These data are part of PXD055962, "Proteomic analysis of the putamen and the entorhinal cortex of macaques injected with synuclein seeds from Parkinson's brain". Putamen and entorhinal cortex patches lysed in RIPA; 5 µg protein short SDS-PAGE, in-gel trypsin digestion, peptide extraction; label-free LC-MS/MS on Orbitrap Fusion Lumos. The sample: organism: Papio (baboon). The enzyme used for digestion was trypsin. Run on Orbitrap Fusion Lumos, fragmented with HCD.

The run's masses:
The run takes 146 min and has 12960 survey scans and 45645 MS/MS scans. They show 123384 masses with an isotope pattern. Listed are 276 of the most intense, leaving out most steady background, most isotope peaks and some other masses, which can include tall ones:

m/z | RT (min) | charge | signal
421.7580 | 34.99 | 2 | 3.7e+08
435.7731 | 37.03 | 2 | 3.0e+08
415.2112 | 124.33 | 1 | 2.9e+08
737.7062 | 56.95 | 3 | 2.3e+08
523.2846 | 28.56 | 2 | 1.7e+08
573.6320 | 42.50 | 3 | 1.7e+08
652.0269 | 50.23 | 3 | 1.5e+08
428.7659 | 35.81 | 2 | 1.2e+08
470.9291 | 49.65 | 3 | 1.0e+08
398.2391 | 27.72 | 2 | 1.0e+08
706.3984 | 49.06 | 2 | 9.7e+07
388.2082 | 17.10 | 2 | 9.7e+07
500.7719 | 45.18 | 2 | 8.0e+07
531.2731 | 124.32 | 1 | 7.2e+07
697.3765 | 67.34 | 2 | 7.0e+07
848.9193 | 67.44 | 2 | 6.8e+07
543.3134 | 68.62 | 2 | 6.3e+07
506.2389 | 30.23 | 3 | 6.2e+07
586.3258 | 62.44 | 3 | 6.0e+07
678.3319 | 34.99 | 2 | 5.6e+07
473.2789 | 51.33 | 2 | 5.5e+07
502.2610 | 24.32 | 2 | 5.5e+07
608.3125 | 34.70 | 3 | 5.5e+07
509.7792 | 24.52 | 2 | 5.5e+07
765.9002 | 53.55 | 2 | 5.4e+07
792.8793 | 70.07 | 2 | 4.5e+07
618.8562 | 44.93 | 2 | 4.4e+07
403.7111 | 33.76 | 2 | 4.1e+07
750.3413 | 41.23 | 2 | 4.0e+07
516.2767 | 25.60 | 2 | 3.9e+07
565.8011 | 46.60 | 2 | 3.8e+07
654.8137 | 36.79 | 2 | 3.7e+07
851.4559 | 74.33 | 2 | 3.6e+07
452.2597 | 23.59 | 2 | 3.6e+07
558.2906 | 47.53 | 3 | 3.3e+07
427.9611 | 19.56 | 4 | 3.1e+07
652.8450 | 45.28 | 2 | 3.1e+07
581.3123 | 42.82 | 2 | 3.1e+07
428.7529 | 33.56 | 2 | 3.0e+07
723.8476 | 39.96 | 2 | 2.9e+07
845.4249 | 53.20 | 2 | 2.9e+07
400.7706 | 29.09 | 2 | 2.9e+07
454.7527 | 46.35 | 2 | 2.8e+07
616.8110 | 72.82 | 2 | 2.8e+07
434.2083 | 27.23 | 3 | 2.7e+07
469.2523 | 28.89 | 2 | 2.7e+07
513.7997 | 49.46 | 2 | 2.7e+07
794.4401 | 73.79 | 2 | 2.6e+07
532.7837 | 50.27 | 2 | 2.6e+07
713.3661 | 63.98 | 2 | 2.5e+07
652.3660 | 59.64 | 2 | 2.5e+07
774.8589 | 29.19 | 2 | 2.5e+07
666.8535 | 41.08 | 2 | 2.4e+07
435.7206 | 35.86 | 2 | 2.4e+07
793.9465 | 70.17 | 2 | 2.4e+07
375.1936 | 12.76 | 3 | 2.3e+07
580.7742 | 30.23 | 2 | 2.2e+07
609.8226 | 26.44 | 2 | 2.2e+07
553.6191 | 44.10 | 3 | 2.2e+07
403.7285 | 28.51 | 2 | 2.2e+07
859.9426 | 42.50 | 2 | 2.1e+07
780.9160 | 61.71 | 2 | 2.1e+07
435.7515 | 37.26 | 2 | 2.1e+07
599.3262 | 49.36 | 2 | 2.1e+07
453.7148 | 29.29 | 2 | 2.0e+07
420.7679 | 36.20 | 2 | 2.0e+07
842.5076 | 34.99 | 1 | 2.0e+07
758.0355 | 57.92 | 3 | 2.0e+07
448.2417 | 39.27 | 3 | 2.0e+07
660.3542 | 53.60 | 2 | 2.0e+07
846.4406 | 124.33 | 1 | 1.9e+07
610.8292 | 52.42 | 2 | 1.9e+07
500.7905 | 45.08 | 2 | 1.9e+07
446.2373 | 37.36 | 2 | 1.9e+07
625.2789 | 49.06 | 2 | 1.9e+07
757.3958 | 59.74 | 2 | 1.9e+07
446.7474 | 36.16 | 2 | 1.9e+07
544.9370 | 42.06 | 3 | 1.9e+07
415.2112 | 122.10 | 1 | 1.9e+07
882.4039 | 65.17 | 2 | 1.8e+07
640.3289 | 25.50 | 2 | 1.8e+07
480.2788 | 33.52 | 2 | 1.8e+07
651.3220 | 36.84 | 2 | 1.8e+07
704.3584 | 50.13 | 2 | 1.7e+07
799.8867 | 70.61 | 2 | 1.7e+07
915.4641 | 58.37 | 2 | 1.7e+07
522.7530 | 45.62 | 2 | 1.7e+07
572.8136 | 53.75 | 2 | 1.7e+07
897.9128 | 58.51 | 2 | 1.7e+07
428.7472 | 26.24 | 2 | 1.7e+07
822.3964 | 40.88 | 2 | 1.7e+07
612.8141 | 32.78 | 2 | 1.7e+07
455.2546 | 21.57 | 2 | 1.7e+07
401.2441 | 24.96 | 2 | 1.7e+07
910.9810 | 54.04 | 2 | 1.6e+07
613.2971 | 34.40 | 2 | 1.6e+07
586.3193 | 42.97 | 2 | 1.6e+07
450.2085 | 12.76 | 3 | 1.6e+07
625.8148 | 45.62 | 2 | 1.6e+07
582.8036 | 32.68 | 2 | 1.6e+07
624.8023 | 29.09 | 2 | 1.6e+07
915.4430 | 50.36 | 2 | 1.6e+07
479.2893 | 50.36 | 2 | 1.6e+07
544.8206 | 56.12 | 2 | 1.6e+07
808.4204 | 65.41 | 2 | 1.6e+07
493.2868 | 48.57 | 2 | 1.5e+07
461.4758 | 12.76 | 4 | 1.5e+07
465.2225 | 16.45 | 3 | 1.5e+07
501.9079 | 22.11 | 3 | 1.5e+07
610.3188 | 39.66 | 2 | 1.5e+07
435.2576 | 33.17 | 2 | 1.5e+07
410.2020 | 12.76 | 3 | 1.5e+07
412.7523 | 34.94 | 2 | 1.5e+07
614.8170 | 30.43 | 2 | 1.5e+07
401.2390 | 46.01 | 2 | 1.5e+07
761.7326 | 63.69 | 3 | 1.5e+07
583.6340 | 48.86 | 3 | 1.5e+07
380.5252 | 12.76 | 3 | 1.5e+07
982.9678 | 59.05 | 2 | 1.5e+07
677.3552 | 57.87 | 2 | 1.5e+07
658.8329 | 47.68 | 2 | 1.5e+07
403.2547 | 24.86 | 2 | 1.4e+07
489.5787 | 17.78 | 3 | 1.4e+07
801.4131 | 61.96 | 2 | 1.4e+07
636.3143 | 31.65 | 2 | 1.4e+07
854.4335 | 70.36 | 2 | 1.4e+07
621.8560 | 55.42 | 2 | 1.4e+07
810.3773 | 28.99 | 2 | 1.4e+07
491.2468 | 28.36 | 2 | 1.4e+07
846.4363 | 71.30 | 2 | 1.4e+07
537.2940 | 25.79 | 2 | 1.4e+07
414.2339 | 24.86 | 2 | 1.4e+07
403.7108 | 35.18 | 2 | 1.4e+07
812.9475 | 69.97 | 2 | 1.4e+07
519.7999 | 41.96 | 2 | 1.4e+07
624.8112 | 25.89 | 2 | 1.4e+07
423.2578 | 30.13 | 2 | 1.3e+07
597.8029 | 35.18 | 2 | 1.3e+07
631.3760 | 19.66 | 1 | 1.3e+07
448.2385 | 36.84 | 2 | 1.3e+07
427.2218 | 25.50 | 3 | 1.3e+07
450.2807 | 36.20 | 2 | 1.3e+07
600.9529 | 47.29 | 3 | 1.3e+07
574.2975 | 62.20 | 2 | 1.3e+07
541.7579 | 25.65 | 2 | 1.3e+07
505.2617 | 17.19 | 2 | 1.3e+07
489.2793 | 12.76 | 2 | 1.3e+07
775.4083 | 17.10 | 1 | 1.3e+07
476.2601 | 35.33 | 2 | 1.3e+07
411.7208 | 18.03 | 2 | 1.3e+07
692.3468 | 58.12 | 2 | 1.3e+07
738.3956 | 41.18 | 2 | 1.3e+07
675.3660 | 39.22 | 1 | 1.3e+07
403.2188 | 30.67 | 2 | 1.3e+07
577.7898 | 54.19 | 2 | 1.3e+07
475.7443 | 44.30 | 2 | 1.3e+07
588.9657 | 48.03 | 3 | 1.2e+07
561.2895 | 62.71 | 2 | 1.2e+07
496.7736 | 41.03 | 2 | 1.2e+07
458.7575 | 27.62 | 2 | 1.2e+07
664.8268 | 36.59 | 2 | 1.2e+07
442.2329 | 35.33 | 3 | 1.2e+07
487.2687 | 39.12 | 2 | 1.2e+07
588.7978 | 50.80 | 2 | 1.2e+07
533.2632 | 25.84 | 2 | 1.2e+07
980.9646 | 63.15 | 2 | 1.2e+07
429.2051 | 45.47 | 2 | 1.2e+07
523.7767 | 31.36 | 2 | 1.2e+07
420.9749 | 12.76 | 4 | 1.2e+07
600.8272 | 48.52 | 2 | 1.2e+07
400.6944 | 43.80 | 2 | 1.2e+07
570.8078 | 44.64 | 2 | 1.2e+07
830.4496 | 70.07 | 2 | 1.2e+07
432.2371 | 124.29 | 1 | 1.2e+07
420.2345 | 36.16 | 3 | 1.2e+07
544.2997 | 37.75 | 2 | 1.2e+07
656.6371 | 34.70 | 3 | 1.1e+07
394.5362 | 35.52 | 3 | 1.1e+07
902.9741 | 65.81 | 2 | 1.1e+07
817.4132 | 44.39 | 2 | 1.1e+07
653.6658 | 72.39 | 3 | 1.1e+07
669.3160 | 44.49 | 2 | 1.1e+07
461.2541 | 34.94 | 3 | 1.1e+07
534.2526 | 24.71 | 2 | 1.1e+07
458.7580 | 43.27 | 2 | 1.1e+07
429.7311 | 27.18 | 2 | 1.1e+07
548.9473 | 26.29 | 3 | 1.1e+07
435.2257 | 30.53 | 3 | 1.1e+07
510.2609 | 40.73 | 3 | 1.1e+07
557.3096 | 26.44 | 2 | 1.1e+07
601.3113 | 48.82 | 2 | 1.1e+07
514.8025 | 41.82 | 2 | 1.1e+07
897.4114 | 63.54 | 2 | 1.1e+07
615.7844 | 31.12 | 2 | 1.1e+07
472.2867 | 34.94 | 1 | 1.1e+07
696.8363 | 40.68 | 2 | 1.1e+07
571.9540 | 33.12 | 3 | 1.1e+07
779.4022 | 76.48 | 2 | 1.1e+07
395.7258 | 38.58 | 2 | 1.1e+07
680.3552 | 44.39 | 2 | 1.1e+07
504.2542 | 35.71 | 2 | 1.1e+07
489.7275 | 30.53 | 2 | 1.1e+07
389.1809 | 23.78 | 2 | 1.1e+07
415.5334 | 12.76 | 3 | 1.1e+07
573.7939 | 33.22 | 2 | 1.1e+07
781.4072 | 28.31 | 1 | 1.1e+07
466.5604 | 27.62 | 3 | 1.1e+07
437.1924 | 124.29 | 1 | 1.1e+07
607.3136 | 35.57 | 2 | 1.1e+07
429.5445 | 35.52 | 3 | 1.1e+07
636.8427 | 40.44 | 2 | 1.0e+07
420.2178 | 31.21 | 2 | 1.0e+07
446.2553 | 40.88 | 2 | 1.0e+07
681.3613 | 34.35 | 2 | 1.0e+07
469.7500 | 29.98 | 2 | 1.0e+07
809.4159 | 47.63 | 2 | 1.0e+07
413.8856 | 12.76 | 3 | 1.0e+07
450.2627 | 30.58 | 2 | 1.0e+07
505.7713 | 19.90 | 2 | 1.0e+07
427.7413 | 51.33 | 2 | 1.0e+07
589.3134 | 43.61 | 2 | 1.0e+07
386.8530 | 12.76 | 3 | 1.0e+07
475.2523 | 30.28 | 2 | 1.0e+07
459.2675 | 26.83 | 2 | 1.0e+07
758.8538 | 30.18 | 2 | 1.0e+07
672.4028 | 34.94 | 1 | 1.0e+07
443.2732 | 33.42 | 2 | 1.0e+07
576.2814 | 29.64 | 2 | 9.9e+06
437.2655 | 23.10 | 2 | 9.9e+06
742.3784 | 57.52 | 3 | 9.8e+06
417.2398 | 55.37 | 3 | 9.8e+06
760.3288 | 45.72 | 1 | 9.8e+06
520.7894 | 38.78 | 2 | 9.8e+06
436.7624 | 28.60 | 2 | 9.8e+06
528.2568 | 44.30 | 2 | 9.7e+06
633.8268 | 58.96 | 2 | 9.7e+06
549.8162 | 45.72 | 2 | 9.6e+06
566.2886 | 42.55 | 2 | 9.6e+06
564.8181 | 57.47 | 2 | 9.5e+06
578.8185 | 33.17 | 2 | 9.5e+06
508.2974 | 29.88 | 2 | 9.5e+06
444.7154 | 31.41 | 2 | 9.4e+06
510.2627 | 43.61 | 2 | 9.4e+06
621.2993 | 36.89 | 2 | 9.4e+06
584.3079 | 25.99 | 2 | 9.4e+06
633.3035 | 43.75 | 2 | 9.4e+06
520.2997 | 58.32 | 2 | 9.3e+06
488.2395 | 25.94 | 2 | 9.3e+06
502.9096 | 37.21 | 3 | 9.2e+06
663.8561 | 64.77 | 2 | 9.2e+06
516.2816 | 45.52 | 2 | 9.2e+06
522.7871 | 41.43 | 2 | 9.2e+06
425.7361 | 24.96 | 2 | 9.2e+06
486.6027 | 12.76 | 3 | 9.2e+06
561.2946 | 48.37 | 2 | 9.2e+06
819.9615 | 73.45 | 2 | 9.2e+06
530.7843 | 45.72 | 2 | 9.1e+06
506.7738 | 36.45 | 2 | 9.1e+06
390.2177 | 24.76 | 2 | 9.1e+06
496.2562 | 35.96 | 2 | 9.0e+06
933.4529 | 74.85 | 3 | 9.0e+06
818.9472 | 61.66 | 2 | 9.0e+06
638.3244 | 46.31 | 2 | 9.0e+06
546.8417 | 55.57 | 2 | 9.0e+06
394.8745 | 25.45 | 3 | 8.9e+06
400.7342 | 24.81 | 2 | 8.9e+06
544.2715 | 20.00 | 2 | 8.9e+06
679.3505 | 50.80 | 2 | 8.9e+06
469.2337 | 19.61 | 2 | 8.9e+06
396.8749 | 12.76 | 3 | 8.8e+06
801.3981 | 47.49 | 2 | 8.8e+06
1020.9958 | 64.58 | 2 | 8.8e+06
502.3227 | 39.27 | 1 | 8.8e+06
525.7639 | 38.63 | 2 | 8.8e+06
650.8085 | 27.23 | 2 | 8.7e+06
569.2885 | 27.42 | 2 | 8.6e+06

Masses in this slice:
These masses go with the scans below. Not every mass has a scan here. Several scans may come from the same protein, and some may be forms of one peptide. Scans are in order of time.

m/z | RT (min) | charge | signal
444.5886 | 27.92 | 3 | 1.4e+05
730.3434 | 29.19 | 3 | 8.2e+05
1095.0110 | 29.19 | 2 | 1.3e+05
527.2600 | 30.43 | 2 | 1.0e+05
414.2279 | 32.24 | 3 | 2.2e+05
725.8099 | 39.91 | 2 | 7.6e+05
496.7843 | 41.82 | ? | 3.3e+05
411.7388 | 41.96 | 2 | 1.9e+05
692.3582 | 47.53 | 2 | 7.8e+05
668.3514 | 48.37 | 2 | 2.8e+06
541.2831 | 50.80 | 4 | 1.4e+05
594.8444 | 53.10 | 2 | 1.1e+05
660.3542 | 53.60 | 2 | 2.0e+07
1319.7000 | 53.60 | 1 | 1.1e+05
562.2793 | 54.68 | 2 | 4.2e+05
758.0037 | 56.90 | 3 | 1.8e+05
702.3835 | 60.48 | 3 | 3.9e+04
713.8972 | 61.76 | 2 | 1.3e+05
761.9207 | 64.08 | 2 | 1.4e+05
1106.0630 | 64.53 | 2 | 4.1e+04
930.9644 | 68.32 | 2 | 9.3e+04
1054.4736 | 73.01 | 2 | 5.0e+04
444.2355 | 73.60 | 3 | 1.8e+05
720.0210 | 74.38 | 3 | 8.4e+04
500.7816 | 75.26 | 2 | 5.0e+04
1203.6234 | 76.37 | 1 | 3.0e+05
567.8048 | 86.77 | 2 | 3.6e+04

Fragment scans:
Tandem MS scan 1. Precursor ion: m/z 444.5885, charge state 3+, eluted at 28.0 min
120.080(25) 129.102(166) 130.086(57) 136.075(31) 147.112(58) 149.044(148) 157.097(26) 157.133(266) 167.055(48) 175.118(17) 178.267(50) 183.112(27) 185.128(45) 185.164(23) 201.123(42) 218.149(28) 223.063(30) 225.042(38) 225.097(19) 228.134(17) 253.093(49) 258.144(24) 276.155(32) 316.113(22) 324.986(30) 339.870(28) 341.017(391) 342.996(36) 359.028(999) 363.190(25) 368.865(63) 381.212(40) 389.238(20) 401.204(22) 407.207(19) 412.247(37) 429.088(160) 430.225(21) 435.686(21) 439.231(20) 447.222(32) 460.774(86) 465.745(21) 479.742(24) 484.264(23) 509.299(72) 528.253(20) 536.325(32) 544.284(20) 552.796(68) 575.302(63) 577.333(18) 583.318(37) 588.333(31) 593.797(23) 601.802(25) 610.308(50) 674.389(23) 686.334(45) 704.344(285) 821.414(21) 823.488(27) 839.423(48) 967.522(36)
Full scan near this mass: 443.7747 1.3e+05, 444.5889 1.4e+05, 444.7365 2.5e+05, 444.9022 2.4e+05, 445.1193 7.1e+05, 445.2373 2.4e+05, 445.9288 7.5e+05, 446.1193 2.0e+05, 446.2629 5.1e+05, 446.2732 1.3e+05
Marked peaks:
129.102  a2+
157.097  b2+
175.118  y1+
228.134  b3+
412.247  y8++
460.774  y9++
509.299  y10++
588.333  y12++
823.488  y8+
Rank 1: GVASPPPGGALRPR - 0.90

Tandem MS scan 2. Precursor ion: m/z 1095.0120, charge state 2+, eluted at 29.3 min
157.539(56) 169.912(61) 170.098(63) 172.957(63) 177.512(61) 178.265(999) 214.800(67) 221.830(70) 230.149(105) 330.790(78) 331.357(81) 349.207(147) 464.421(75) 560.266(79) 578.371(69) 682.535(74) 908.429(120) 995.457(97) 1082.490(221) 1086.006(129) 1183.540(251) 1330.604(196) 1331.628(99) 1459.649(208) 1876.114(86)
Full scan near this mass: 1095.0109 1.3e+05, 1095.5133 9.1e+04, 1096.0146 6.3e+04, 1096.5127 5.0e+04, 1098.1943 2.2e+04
Marked peaks:
230.149  b2+
349.207  y3+
560.266  b5+
908.429  y9+
995.457  y10+
1082.490  y11+
1086.006  prec-H2O++
1183.540  y12+
1330.604  y13+
1459.649  y14+
Rank 1: TKSENGLEFTSSGSANTETTK - 0.90

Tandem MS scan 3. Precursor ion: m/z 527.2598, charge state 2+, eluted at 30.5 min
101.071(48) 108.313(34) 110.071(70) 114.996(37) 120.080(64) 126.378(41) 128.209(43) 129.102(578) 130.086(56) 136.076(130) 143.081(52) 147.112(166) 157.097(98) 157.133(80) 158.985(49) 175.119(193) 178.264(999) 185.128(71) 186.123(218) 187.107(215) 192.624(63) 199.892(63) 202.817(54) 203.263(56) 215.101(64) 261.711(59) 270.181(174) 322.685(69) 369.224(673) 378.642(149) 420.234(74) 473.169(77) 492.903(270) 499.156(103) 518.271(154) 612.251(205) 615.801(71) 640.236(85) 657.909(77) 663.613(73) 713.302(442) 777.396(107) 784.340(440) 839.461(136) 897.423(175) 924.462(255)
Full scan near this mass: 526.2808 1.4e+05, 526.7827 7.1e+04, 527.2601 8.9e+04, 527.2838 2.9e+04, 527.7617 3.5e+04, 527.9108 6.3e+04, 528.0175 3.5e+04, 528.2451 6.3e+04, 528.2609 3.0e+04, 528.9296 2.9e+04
Marked peaks:
129.102  a2+
136.076  immonium Y
157.097  b2+
175.119  y1+
270.181  b3+
612.251  y4+
713.302  y5+
784.340  y6+
897.423  y7+
Rank 1: GVLATC(+57.02)YNR - 0.99

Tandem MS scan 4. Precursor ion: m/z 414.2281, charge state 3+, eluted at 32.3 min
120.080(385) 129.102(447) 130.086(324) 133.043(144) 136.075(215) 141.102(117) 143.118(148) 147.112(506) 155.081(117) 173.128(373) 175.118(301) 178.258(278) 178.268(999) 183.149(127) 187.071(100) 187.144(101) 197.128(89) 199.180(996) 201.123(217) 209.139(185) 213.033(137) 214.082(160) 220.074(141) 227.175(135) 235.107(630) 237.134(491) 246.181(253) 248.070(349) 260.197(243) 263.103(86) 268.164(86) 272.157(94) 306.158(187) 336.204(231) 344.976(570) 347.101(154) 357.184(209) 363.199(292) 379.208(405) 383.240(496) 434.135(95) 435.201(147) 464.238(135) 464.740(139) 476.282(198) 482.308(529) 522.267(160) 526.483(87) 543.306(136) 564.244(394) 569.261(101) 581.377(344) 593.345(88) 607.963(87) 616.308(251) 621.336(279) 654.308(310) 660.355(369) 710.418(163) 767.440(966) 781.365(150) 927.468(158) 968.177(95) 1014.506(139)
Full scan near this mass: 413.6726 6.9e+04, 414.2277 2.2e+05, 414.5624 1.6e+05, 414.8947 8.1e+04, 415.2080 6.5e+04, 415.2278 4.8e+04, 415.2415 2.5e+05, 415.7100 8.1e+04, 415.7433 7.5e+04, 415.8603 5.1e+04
Marked peaks:
129.102  y1-H2O+
130.086  y1-NH3+
133.043  immonium C(cam)
147.112  y1+
199.180  a2+
227.175  b2+
246.181  y2+
336.204  internal-VVH
347.101  internal-C(+57.02)GE
383.240  y3+
434.135  internal-SC(+57.02)GE
464.238  y8++
464.740  y8++ 13C
482.308  y4+
581.377  y5+
710.418  y6+
767.440  y7+
927.468  y8+
1014.506  y9+
Rank 1: ILSC(+57.02)GEVVHVK - 0.99

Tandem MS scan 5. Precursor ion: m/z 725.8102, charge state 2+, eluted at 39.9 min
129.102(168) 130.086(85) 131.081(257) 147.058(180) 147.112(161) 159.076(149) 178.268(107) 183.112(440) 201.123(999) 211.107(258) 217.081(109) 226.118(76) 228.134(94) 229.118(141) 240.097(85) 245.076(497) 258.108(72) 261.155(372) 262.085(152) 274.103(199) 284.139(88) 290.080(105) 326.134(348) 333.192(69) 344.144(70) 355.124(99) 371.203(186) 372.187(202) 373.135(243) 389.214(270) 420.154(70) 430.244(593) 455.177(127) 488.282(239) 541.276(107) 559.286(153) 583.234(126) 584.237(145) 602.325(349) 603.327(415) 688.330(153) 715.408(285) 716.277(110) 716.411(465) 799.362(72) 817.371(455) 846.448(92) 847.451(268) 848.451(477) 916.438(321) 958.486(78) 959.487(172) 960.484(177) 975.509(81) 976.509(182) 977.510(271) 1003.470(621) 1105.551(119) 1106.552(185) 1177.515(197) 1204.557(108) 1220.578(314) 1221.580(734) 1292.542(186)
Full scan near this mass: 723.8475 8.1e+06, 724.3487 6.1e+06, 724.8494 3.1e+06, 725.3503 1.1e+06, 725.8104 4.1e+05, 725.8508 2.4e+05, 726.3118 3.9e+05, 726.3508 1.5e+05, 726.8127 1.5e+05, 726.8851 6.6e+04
Marked peaks: no assignments
Rank 1: unknown

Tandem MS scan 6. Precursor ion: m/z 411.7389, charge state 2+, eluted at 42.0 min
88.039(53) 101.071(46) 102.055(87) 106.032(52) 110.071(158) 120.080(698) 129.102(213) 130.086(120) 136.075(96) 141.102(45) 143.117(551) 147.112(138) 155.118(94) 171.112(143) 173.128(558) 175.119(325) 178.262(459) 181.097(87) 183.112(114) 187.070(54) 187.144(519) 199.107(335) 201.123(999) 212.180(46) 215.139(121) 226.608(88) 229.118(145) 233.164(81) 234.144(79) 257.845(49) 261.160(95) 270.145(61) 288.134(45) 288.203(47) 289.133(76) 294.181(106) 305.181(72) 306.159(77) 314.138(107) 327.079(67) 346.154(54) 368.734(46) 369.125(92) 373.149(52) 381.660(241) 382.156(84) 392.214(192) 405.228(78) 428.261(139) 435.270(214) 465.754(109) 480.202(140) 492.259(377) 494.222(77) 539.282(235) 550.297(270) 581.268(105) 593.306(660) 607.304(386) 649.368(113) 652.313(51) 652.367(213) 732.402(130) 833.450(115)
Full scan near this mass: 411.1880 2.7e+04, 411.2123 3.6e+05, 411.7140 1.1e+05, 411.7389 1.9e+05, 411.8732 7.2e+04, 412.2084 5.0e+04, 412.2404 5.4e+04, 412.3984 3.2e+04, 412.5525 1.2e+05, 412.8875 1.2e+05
Marked peaks:
120.080  immonium F
129.102  y1-H2O+
130.086  y1-NH3+
143.117  a2+
147.112  y1+
171.112  b2+
234.144  y2+
270.145  y5++
305.181  y3+
392.214  y4+
539.282  y5+
652.367  y6+
Rank 1: GLLFSASK - 0.99

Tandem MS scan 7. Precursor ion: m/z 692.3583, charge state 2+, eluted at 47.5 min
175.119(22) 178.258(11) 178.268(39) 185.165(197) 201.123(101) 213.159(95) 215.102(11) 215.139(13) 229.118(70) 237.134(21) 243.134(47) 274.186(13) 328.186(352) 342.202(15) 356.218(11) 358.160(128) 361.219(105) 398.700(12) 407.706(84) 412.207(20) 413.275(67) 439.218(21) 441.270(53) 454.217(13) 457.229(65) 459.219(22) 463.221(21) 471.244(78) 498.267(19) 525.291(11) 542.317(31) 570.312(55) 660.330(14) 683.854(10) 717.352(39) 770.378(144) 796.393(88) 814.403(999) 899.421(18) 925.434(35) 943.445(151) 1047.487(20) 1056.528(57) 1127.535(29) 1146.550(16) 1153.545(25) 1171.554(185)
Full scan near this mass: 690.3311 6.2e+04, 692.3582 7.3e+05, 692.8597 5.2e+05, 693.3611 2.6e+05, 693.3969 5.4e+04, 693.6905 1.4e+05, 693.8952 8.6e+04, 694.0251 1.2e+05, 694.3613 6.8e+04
Marked peaks: no assignments
Rank 1: no reliable match

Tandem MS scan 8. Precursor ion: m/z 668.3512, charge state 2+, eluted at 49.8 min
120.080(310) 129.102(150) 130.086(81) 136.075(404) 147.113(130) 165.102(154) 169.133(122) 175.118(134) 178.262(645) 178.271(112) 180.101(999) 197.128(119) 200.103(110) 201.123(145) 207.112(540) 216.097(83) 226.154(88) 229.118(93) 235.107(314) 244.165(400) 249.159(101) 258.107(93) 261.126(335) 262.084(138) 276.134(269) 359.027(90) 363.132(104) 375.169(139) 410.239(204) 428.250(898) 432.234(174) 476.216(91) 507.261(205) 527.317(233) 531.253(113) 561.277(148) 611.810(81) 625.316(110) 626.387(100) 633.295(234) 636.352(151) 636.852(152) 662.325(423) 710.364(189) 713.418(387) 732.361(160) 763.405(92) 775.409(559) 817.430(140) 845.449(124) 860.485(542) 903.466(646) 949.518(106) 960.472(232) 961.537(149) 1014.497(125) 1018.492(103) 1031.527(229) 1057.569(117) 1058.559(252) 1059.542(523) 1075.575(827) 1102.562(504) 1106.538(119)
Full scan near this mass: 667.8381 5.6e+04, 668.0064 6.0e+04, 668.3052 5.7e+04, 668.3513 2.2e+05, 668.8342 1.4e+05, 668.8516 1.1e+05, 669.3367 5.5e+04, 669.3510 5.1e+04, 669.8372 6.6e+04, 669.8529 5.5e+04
Marked peaks:
120.080  immonium F
129.102  y1-H2O+
130.086  y1-NH3+
147.113  y1+
197.128  b2-CH4SO+
226.154  y2-H2O+
244.165  y2+
261.126  b2+
363.132  internal-M(+15.99)NT
375.169  b3+
410.239  y4-H2O+
428.250  y4+
476.216  b4+
527.317  y5+
611.810  y11++
626.387  y6+
636.352  prec-CH4SO++
636.852  prec-CH4SO++ 13C
713.418  y7+
860.485  y8+
961.537  y9+
1057.569  y10-H2O+
1058.559  y10-NH3+
1075.575  y10+
Rank 1: IM(+15.99)NTFSVVPSPK - 0.99
Likely interfering peptide: AYAQQLTEWAR [z=2] - y1+ 175.118, b2+ 235.107, y3+ 432.234, y4+ 561.277, y5+ 662.325, y6+ 775.409, y7+ 903.466, y8+ 1031.527, y9+ 1102.562

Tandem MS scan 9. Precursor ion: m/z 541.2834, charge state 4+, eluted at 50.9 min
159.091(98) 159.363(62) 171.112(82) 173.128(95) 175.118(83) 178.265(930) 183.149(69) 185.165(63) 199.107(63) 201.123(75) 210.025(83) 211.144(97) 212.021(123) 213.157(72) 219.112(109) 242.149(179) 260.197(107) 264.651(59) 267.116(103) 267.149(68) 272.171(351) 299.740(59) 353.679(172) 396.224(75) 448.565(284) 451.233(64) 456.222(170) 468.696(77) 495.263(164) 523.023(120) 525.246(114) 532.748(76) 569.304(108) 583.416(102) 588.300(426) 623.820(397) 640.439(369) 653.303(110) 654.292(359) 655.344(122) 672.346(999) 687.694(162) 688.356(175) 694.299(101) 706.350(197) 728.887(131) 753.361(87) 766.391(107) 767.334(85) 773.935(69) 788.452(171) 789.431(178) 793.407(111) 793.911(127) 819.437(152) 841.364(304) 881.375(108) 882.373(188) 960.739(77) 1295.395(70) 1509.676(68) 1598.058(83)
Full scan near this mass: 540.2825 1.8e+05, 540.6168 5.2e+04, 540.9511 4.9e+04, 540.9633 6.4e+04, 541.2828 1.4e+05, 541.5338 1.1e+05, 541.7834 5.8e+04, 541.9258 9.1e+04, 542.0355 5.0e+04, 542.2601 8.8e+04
Marked peaks:
159.091  immonium W
171.112  a2+
175.118  y1+
199.107  b2+
353.679  b6++
448.565  y11+++
495.263  y8++
588.300  y9++
623.820  y10++
655.344  y16+++
672.346  y11++
687.694  y17+++
706.350  b6+
728.887  y12++
793.407  y13++
793.911  y13++ 13C
819.437  b7+
Rank 1: TPLQHELPAWSERPPTFR - 0.99

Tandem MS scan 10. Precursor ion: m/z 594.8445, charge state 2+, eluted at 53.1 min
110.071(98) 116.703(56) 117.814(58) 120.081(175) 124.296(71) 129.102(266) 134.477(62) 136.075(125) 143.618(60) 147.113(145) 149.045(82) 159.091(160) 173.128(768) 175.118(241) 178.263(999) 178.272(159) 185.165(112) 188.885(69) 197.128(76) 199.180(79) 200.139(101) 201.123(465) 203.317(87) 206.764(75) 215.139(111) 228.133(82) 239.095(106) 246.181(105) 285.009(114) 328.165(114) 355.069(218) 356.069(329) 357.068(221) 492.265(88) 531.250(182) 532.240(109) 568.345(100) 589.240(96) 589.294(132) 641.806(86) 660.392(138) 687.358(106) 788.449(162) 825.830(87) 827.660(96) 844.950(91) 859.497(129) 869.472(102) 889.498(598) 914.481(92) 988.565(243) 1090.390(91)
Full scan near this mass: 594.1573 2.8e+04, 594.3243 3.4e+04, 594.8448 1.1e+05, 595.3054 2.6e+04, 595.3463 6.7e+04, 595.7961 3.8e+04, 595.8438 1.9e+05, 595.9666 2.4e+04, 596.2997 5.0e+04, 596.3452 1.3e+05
Marked peaks:
129.102  y1-H2O+
147.113  y1+
173.128  a2+
201.123  b2+
246.181  y2+
660.392  y6+
788.449  y7+
889.498  y8+
988.565  y9+
Rank 1: SLVTQTLEAVK - 0.99

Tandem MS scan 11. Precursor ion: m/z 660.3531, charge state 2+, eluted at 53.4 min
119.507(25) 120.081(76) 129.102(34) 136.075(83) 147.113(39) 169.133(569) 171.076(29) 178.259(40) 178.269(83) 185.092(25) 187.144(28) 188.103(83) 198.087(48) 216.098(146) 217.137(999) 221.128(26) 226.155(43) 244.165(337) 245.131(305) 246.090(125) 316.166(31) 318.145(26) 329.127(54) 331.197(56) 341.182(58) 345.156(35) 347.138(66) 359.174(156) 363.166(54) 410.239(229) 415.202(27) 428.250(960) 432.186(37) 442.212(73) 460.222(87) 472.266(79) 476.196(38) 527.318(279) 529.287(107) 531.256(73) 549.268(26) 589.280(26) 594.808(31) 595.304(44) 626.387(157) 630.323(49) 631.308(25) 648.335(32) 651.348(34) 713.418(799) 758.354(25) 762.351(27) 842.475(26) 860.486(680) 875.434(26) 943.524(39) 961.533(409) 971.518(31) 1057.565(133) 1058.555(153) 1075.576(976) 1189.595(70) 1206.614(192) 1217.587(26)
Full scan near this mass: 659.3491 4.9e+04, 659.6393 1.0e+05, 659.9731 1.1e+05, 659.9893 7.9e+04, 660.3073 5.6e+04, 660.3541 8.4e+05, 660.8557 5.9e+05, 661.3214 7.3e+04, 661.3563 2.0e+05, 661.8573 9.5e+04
Against scan 8, this peptide measures about 16.00 Da lighter. The peaks in common include scan 8's y2+, y4+, y5+, y6+, y7+, y8+, y9+ and y10+. Moved by the same mass: scan 8's b2+ to 245.131, b3+ to 359.174, b4+ to 460.222.
Marked peaks:
120.081  immonium F
129.102  y1-H2O+
147.113  y1+
185.092  internal-PS
188.103  internal-NT-CO
198.087  internal-NT-H2O
216.098  internal-NT
217.137  a2+
226.155  y2-H2O+
244.165  y2+
245.131  b2+
246.090  internal-MN
329.127  internal-MNT-H2O
331.197  y3+
345.156  internal-NTF-H2O
347.138  internal-MNT
359.174  b3+
363.166  internal-NTF
410.239  y4-H2O+
428.250  y4+
442.212  b4-H2O+
460.222  b4+
472.266  y9-H2O++
527.318  y5+
529.287  y10-H2O++
589.280  b5-H2O+
594.808  y11-H2O++
595.304  y11-NH3++
626.387  y6+
651.348  prec-H2O++
713.418  y7+
842.475  y8-H2O+
860.486  y8+
875.434  b8-NH3+
943.524  y9-H2O+
961.533  y9+
1057.565  y10-H2O+
1075.576  y10+
1189.595  y11-NH3+
1206.614  y11+
Rank 1: IMNTFSVVPSPK - 0.99

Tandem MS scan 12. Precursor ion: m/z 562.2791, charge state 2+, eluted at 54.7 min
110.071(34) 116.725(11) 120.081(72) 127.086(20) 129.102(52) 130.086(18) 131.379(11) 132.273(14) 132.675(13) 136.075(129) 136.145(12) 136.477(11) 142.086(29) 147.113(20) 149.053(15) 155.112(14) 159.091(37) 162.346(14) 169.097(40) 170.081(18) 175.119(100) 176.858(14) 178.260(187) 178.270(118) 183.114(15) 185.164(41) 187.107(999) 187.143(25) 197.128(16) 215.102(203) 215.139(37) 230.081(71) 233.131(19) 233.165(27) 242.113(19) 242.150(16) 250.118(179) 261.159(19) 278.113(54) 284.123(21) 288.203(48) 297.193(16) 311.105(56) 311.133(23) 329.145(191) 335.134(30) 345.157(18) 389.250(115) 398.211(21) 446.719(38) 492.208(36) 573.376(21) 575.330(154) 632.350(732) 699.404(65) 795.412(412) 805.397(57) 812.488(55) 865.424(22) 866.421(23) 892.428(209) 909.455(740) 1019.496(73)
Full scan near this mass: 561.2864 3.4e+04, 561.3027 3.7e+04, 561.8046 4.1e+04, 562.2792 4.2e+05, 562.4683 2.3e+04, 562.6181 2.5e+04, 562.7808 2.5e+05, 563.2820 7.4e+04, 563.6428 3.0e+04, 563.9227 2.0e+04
Marked peaks:
136.075  immonium Y
159.091  immonium W
175.119  y1+
187.107  a2+
187.143  internal-TI-CO
197.128  internal-TI-H2O
215.102  b2+
215.139  internal-TI
250.118  internal-NY-CO
278.113  internal-NY
288.203  y2+
311.133  b3-H2O+
329.145  b3+
335.134  internal-NYG
345.157  internal-GWT
389.250  y3+
398.211  y6++
446.719  y7-NH3++
492.208  b4+
575.330  y4+
632.350  y5+
795.412  y6+
892.428  y7-NH3+
909.455  y7+
Rank 1: DVNYGWTIR - 0.99

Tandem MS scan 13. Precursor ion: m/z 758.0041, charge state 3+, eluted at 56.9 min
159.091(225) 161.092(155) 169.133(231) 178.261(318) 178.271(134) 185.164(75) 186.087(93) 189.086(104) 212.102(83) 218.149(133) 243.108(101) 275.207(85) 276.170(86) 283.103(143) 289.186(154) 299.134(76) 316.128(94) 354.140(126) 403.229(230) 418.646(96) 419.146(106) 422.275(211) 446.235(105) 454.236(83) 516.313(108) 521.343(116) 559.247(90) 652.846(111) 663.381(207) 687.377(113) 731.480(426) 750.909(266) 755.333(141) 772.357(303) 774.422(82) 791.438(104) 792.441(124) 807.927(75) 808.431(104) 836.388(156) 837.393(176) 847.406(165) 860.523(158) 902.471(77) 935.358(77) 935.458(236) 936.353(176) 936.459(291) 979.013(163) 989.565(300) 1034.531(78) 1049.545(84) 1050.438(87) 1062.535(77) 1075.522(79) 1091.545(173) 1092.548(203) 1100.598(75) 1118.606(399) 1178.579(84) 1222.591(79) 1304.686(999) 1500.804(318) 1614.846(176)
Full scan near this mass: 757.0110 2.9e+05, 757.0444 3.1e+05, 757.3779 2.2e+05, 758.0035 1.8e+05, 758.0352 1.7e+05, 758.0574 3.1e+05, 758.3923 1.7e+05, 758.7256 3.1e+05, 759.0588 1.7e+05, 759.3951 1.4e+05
Marked peaks: no assignments
Rank 1: none found

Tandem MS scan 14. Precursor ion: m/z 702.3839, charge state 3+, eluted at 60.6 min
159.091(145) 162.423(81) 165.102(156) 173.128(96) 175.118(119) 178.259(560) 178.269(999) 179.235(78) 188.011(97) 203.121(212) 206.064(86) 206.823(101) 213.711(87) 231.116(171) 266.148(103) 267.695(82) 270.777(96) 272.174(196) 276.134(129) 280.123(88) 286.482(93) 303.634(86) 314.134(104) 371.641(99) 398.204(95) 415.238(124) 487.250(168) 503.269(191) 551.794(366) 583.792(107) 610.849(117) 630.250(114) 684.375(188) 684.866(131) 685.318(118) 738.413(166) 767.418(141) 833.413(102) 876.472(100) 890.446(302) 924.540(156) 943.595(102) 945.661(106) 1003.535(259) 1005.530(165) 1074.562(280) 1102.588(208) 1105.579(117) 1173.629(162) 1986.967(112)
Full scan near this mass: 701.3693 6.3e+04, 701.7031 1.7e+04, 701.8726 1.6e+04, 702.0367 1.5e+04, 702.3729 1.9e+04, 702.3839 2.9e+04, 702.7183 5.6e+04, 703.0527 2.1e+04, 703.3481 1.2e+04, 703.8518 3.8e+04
Marked peaks:
266.148  internal-PAP
503.269  y9++
551.794  y10++
684.375  y13++
738.413  b8+
1003.535  y20++
1005.530  y9+
1102.588  y10+
1173.629  y11+
Rank 1: VSAQALPAPPAPPGSQTFLQK - 0.90

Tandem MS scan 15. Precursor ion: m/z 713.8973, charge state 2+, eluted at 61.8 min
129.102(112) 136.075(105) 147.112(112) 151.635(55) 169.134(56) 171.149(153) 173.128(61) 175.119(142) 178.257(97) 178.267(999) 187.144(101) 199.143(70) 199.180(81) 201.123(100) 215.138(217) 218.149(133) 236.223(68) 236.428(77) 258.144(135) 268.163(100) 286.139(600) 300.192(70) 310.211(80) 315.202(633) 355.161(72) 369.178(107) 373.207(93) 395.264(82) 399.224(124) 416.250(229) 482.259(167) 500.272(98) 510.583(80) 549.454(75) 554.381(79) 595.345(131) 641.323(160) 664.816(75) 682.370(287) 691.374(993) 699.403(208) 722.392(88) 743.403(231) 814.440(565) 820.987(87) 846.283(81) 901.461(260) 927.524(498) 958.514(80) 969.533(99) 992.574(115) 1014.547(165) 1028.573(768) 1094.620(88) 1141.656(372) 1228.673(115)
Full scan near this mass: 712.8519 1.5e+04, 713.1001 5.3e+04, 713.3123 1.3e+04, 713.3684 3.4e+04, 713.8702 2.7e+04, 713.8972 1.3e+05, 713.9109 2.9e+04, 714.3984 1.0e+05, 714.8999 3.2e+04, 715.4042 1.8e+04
Marked peaks:
129.102  y1-H2O+
147.112  y1+
187.144  internal-LT-CO
201.123  y2-NH3+
215.138  internal-LT
218.149  y2+
258.144  a3+
286.139  b3+
315.202  y3+
399.224  b4+
416.250  y4+
482.259  b5-H2O+
500.272  b5+
595.345  b6-H2O+
743.403  y7+
814.440  y8+
927.524  y9+
1028.573  y10+
1141.656  y11+
Rank 1: DGILTLANNVTPAK - 0.99

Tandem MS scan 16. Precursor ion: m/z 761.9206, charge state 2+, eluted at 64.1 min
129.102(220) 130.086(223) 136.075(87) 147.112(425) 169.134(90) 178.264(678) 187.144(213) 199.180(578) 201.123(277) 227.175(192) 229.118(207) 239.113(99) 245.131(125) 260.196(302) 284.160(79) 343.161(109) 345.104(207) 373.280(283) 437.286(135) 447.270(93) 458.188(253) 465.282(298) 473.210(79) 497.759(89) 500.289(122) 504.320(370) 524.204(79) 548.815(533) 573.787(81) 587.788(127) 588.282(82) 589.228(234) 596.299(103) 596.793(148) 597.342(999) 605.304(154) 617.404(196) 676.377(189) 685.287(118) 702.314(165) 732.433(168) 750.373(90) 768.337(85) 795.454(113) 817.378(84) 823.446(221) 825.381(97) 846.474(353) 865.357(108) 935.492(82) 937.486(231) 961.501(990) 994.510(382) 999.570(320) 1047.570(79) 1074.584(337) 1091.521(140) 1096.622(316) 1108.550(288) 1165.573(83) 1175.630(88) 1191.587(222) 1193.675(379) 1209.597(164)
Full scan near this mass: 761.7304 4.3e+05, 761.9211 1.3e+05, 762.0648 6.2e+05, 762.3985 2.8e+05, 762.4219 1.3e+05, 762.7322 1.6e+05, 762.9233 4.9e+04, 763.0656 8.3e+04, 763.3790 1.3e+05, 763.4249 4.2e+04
Marked peaks:
129.102  y1-H2O+
130.086  y1-NH3+
147.112  y1+
201.123  a2+
229.118  b2+
260.196  y2+
373.280  y3+
500.289  y9++
548.815  y10++
597.342  y11++
750.373  b7+
999.570  y9+
1096.622  y10+
1193.675  y11+
Rank 1: DLTPPPETEVALIK - 0.99
Likely interfering peptide: IITHPNFNGNTLDNDIMLIK [z=3] - b2+ 227.175, b4+ 465.282, y4+ 504.320, y5+ 617.404, b6+ 676.377, y6+ 732.433, b7+ 823.446, y7+ 846.474, b8+ 937.486, y8+ 961.501, b9+ 994.510, y9+ 1074.584, b10+ 1108.550, y10+ 1175.630, b11+ 1209.597

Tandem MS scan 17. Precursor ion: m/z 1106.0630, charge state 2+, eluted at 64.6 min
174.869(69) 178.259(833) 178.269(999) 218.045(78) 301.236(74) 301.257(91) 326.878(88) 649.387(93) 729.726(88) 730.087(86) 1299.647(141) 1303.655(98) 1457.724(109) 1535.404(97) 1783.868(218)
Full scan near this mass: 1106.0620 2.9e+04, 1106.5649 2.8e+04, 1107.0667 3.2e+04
Marked peaks:
1299.647  y13+
1457.724  y15+
1783.868  y19+
Rank 1: SGVALPGTAGTPADSEAGLLEAAR - 0.60 / another sequence or form - 0.40

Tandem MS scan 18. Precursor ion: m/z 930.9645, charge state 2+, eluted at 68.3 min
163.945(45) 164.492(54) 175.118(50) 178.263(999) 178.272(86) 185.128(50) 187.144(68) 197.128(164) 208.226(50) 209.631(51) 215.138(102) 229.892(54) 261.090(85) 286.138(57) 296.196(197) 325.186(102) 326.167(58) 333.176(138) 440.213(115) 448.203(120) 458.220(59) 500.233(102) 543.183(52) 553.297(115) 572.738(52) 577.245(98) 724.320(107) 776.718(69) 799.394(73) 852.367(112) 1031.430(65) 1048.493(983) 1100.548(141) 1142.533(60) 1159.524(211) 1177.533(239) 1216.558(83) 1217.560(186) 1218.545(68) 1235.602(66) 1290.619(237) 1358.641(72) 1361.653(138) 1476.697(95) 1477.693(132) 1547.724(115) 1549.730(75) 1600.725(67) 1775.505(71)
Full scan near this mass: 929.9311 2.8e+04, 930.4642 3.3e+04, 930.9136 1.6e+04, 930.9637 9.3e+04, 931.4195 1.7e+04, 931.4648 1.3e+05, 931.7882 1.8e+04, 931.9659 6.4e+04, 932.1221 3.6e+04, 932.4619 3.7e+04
Marked peaks:
185.128  internal-AL
187.144  a2+
197.128  b2-H2O+
215.138  b2+
286.138  internal-VAD
296.196  b3-H2O+
325.186  internal-PVQ
333.176  y3+
448.203  y4+
553.297  b6-H2O+
577.245  y5+
724.320  y6+
852.367  y7+
1048.493  y9+
1159.524  y10-H2O+
1177.533  y10+
1290.619  y11+
1361.653  y12+
1547.724  y14+
Rank 1: LTVADALEPVQFEDGEK - 0.99

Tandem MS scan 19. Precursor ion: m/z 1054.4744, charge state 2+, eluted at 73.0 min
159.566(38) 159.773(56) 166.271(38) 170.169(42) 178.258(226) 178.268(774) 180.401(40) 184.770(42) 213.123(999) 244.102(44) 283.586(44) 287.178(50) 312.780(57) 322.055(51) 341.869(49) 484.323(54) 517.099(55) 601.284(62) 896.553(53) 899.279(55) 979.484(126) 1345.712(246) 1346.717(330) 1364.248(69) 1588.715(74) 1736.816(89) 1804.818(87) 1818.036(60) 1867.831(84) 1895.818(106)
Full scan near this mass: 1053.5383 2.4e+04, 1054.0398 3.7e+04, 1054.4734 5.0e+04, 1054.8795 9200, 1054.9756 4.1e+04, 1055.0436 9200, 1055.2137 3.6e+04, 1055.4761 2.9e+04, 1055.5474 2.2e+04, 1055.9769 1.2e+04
Marked peaks:
213.123  y2+
601.284  b6+
979.484  b9+
1588.715  b14+
1867.831  a16+
1895.818  b16+
Rank 1: ISAEEALQHPYFSDFC(+57.02)PP - 0.60 / another sequence or form - 0.40

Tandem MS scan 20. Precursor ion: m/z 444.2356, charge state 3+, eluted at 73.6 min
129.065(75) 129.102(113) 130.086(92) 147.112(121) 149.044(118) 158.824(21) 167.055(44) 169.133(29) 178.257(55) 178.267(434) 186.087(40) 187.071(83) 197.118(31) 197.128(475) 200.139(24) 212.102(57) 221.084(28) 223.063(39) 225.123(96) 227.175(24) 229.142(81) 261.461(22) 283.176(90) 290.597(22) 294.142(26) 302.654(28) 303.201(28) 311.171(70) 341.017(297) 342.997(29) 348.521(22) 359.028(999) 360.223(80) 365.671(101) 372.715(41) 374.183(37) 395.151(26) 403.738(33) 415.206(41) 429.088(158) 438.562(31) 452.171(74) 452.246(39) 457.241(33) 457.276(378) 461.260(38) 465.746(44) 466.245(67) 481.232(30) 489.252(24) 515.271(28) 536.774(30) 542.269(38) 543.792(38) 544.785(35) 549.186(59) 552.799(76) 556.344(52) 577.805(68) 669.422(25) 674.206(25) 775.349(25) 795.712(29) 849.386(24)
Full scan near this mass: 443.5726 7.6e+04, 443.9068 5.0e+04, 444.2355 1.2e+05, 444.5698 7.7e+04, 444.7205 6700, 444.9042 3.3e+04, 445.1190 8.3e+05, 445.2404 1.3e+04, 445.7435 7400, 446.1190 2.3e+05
Marked peaks:
129.102  y1-H2O+
130.086  y1-NH3+
147.112  y1+
200.139  b2+
229.142  b4++
302.654  y5++
438.562  prec-NH3+++
457.276  b4+
Rank 1: KAKEQAAQEAEK - 0.75 / another sequence or form - 0.25

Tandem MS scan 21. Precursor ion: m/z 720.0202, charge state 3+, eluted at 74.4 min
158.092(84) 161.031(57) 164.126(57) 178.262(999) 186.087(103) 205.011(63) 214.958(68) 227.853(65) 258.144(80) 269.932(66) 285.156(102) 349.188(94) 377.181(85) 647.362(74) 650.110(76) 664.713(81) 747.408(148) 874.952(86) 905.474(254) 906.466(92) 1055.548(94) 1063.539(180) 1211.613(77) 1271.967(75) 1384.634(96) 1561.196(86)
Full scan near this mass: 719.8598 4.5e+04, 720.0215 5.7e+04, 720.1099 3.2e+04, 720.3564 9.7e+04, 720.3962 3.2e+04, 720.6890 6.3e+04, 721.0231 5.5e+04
Marked peaks:
158.092  a2+
186.087  b2+
285.156  b3+
349.188  y3+
377.181  internal-TQF
747.408  y7+
905.474  y9+
1063.539  y11+
1384.634  y14+
Rank 1: NAVTQFISSM(+15.99)SASADVLAMAK - 0.90

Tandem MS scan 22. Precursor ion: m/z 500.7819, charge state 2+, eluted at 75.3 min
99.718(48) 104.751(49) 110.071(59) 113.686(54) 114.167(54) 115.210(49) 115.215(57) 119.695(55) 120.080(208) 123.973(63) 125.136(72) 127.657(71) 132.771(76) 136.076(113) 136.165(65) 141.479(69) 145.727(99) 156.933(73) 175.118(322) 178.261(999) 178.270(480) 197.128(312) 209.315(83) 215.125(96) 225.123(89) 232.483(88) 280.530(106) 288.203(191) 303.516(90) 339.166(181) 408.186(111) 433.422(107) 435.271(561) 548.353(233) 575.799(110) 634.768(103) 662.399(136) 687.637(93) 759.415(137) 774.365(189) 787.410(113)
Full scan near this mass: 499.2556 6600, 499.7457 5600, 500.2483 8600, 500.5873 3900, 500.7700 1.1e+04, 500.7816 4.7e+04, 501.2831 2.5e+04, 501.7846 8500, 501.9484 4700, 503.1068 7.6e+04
Marked peaks:
120.080  immonium F
175.118  y1+
197.128  a2+
225.123  b2+
288.203  y2+
339.166  b3+
435.271  y3+
548.353  y4+
662.399  y5+
759.415  y6-NH3+
Rank 1: (-17.03)-QINNIFLR - 0.99

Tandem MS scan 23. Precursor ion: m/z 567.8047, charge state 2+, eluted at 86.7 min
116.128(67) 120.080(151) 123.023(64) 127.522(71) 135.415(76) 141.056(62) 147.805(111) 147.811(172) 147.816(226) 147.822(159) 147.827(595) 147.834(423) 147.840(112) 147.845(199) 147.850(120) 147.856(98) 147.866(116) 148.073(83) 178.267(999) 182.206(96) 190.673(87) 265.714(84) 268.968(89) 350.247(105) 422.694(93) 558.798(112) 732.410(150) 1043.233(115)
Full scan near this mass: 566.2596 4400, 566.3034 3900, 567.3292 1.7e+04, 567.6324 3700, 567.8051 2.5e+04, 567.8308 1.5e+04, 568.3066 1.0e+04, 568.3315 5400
Marked peaks:
120.080  immonium F
558.798  prec-H2O++
732.410  y6+
Rank 1: FSPAEIETIK - 0.60 / another sequence or form - 0.40

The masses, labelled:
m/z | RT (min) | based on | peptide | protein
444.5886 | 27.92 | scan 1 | GVASPPPGGALRPR | PRRT3
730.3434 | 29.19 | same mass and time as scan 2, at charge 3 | TKSENGLEFTSSGSANTETTK | VDAC1
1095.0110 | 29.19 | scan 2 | TKSENGLEFTSSGSANTETTK | VDAC1
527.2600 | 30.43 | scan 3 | GVLATC(+57.02)YNR | EIPR1
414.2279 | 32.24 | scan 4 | ILSC(+57.02)GEVVHVK | PPA2
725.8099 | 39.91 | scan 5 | unknown | -
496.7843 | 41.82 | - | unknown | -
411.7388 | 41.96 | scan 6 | GLLFSASK | SEC14L2
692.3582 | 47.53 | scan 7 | unknown | -
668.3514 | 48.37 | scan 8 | IM(+15.99)NTFSVVPSPK | TUBB4B
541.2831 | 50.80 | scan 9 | TPLQHELPAWSERPPTFR | NT5DC3
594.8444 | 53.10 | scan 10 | SLVTQTLEAVK | MRPS7
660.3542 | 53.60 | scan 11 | IMNTFSVVPSPK | TUBB4B
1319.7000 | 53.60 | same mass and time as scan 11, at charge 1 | IMNTFSVVPSPK | TUBB4B
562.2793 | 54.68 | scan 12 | DVNYGWTIR | cytb
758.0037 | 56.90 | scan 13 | unknown | -
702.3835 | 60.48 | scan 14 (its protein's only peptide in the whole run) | VSAQALPAPPAPPGSQTFLQK | WH2 domain-containing protein (A0A096NDN0) (rests on one peptide)
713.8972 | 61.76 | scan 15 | DGILTLANNVTPAK | MAP4
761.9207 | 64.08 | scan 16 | DLTPPPETEVALIK | MAP4
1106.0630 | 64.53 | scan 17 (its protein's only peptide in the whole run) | SGVALPGTAGTPADSEAGLLEAAR (uncertain) | PLCL1, if the peptide is right (rests on one peptide)
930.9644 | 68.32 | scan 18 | LTVADALEPVQFEDGEK | PRKAR1B
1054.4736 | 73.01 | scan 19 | ISAEEALQHPYFSDFC(+57.02)PP (uncertain) | CDK5, if the peptide is right
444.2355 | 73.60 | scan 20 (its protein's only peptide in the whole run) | KAKEQAAQEAEK (uncertain) | Homeobox domain-containing protein (A0A096MXX1), if the peptide is right (rests on one peptide)
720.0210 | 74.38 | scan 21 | NAVTQFISSM(+15.99)SASADVLAMAK | UQCRFS1
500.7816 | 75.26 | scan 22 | (-17.03)-QINNIFLR | PPP2R5E
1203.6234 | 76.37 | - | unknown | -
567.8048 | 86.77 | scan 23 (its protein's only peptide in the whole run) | FSPAEIETIK (uncertain) | IFTAP, if the peptide is right (rests on one peptide)

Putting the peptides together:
- Scans 15 and 16: 2 peptides of Microtubule-associated protein (MAP4, A0A8I5N5A1, Papio anubis). These scans cover residues 491-504 and 533-546 of its 2290 residues.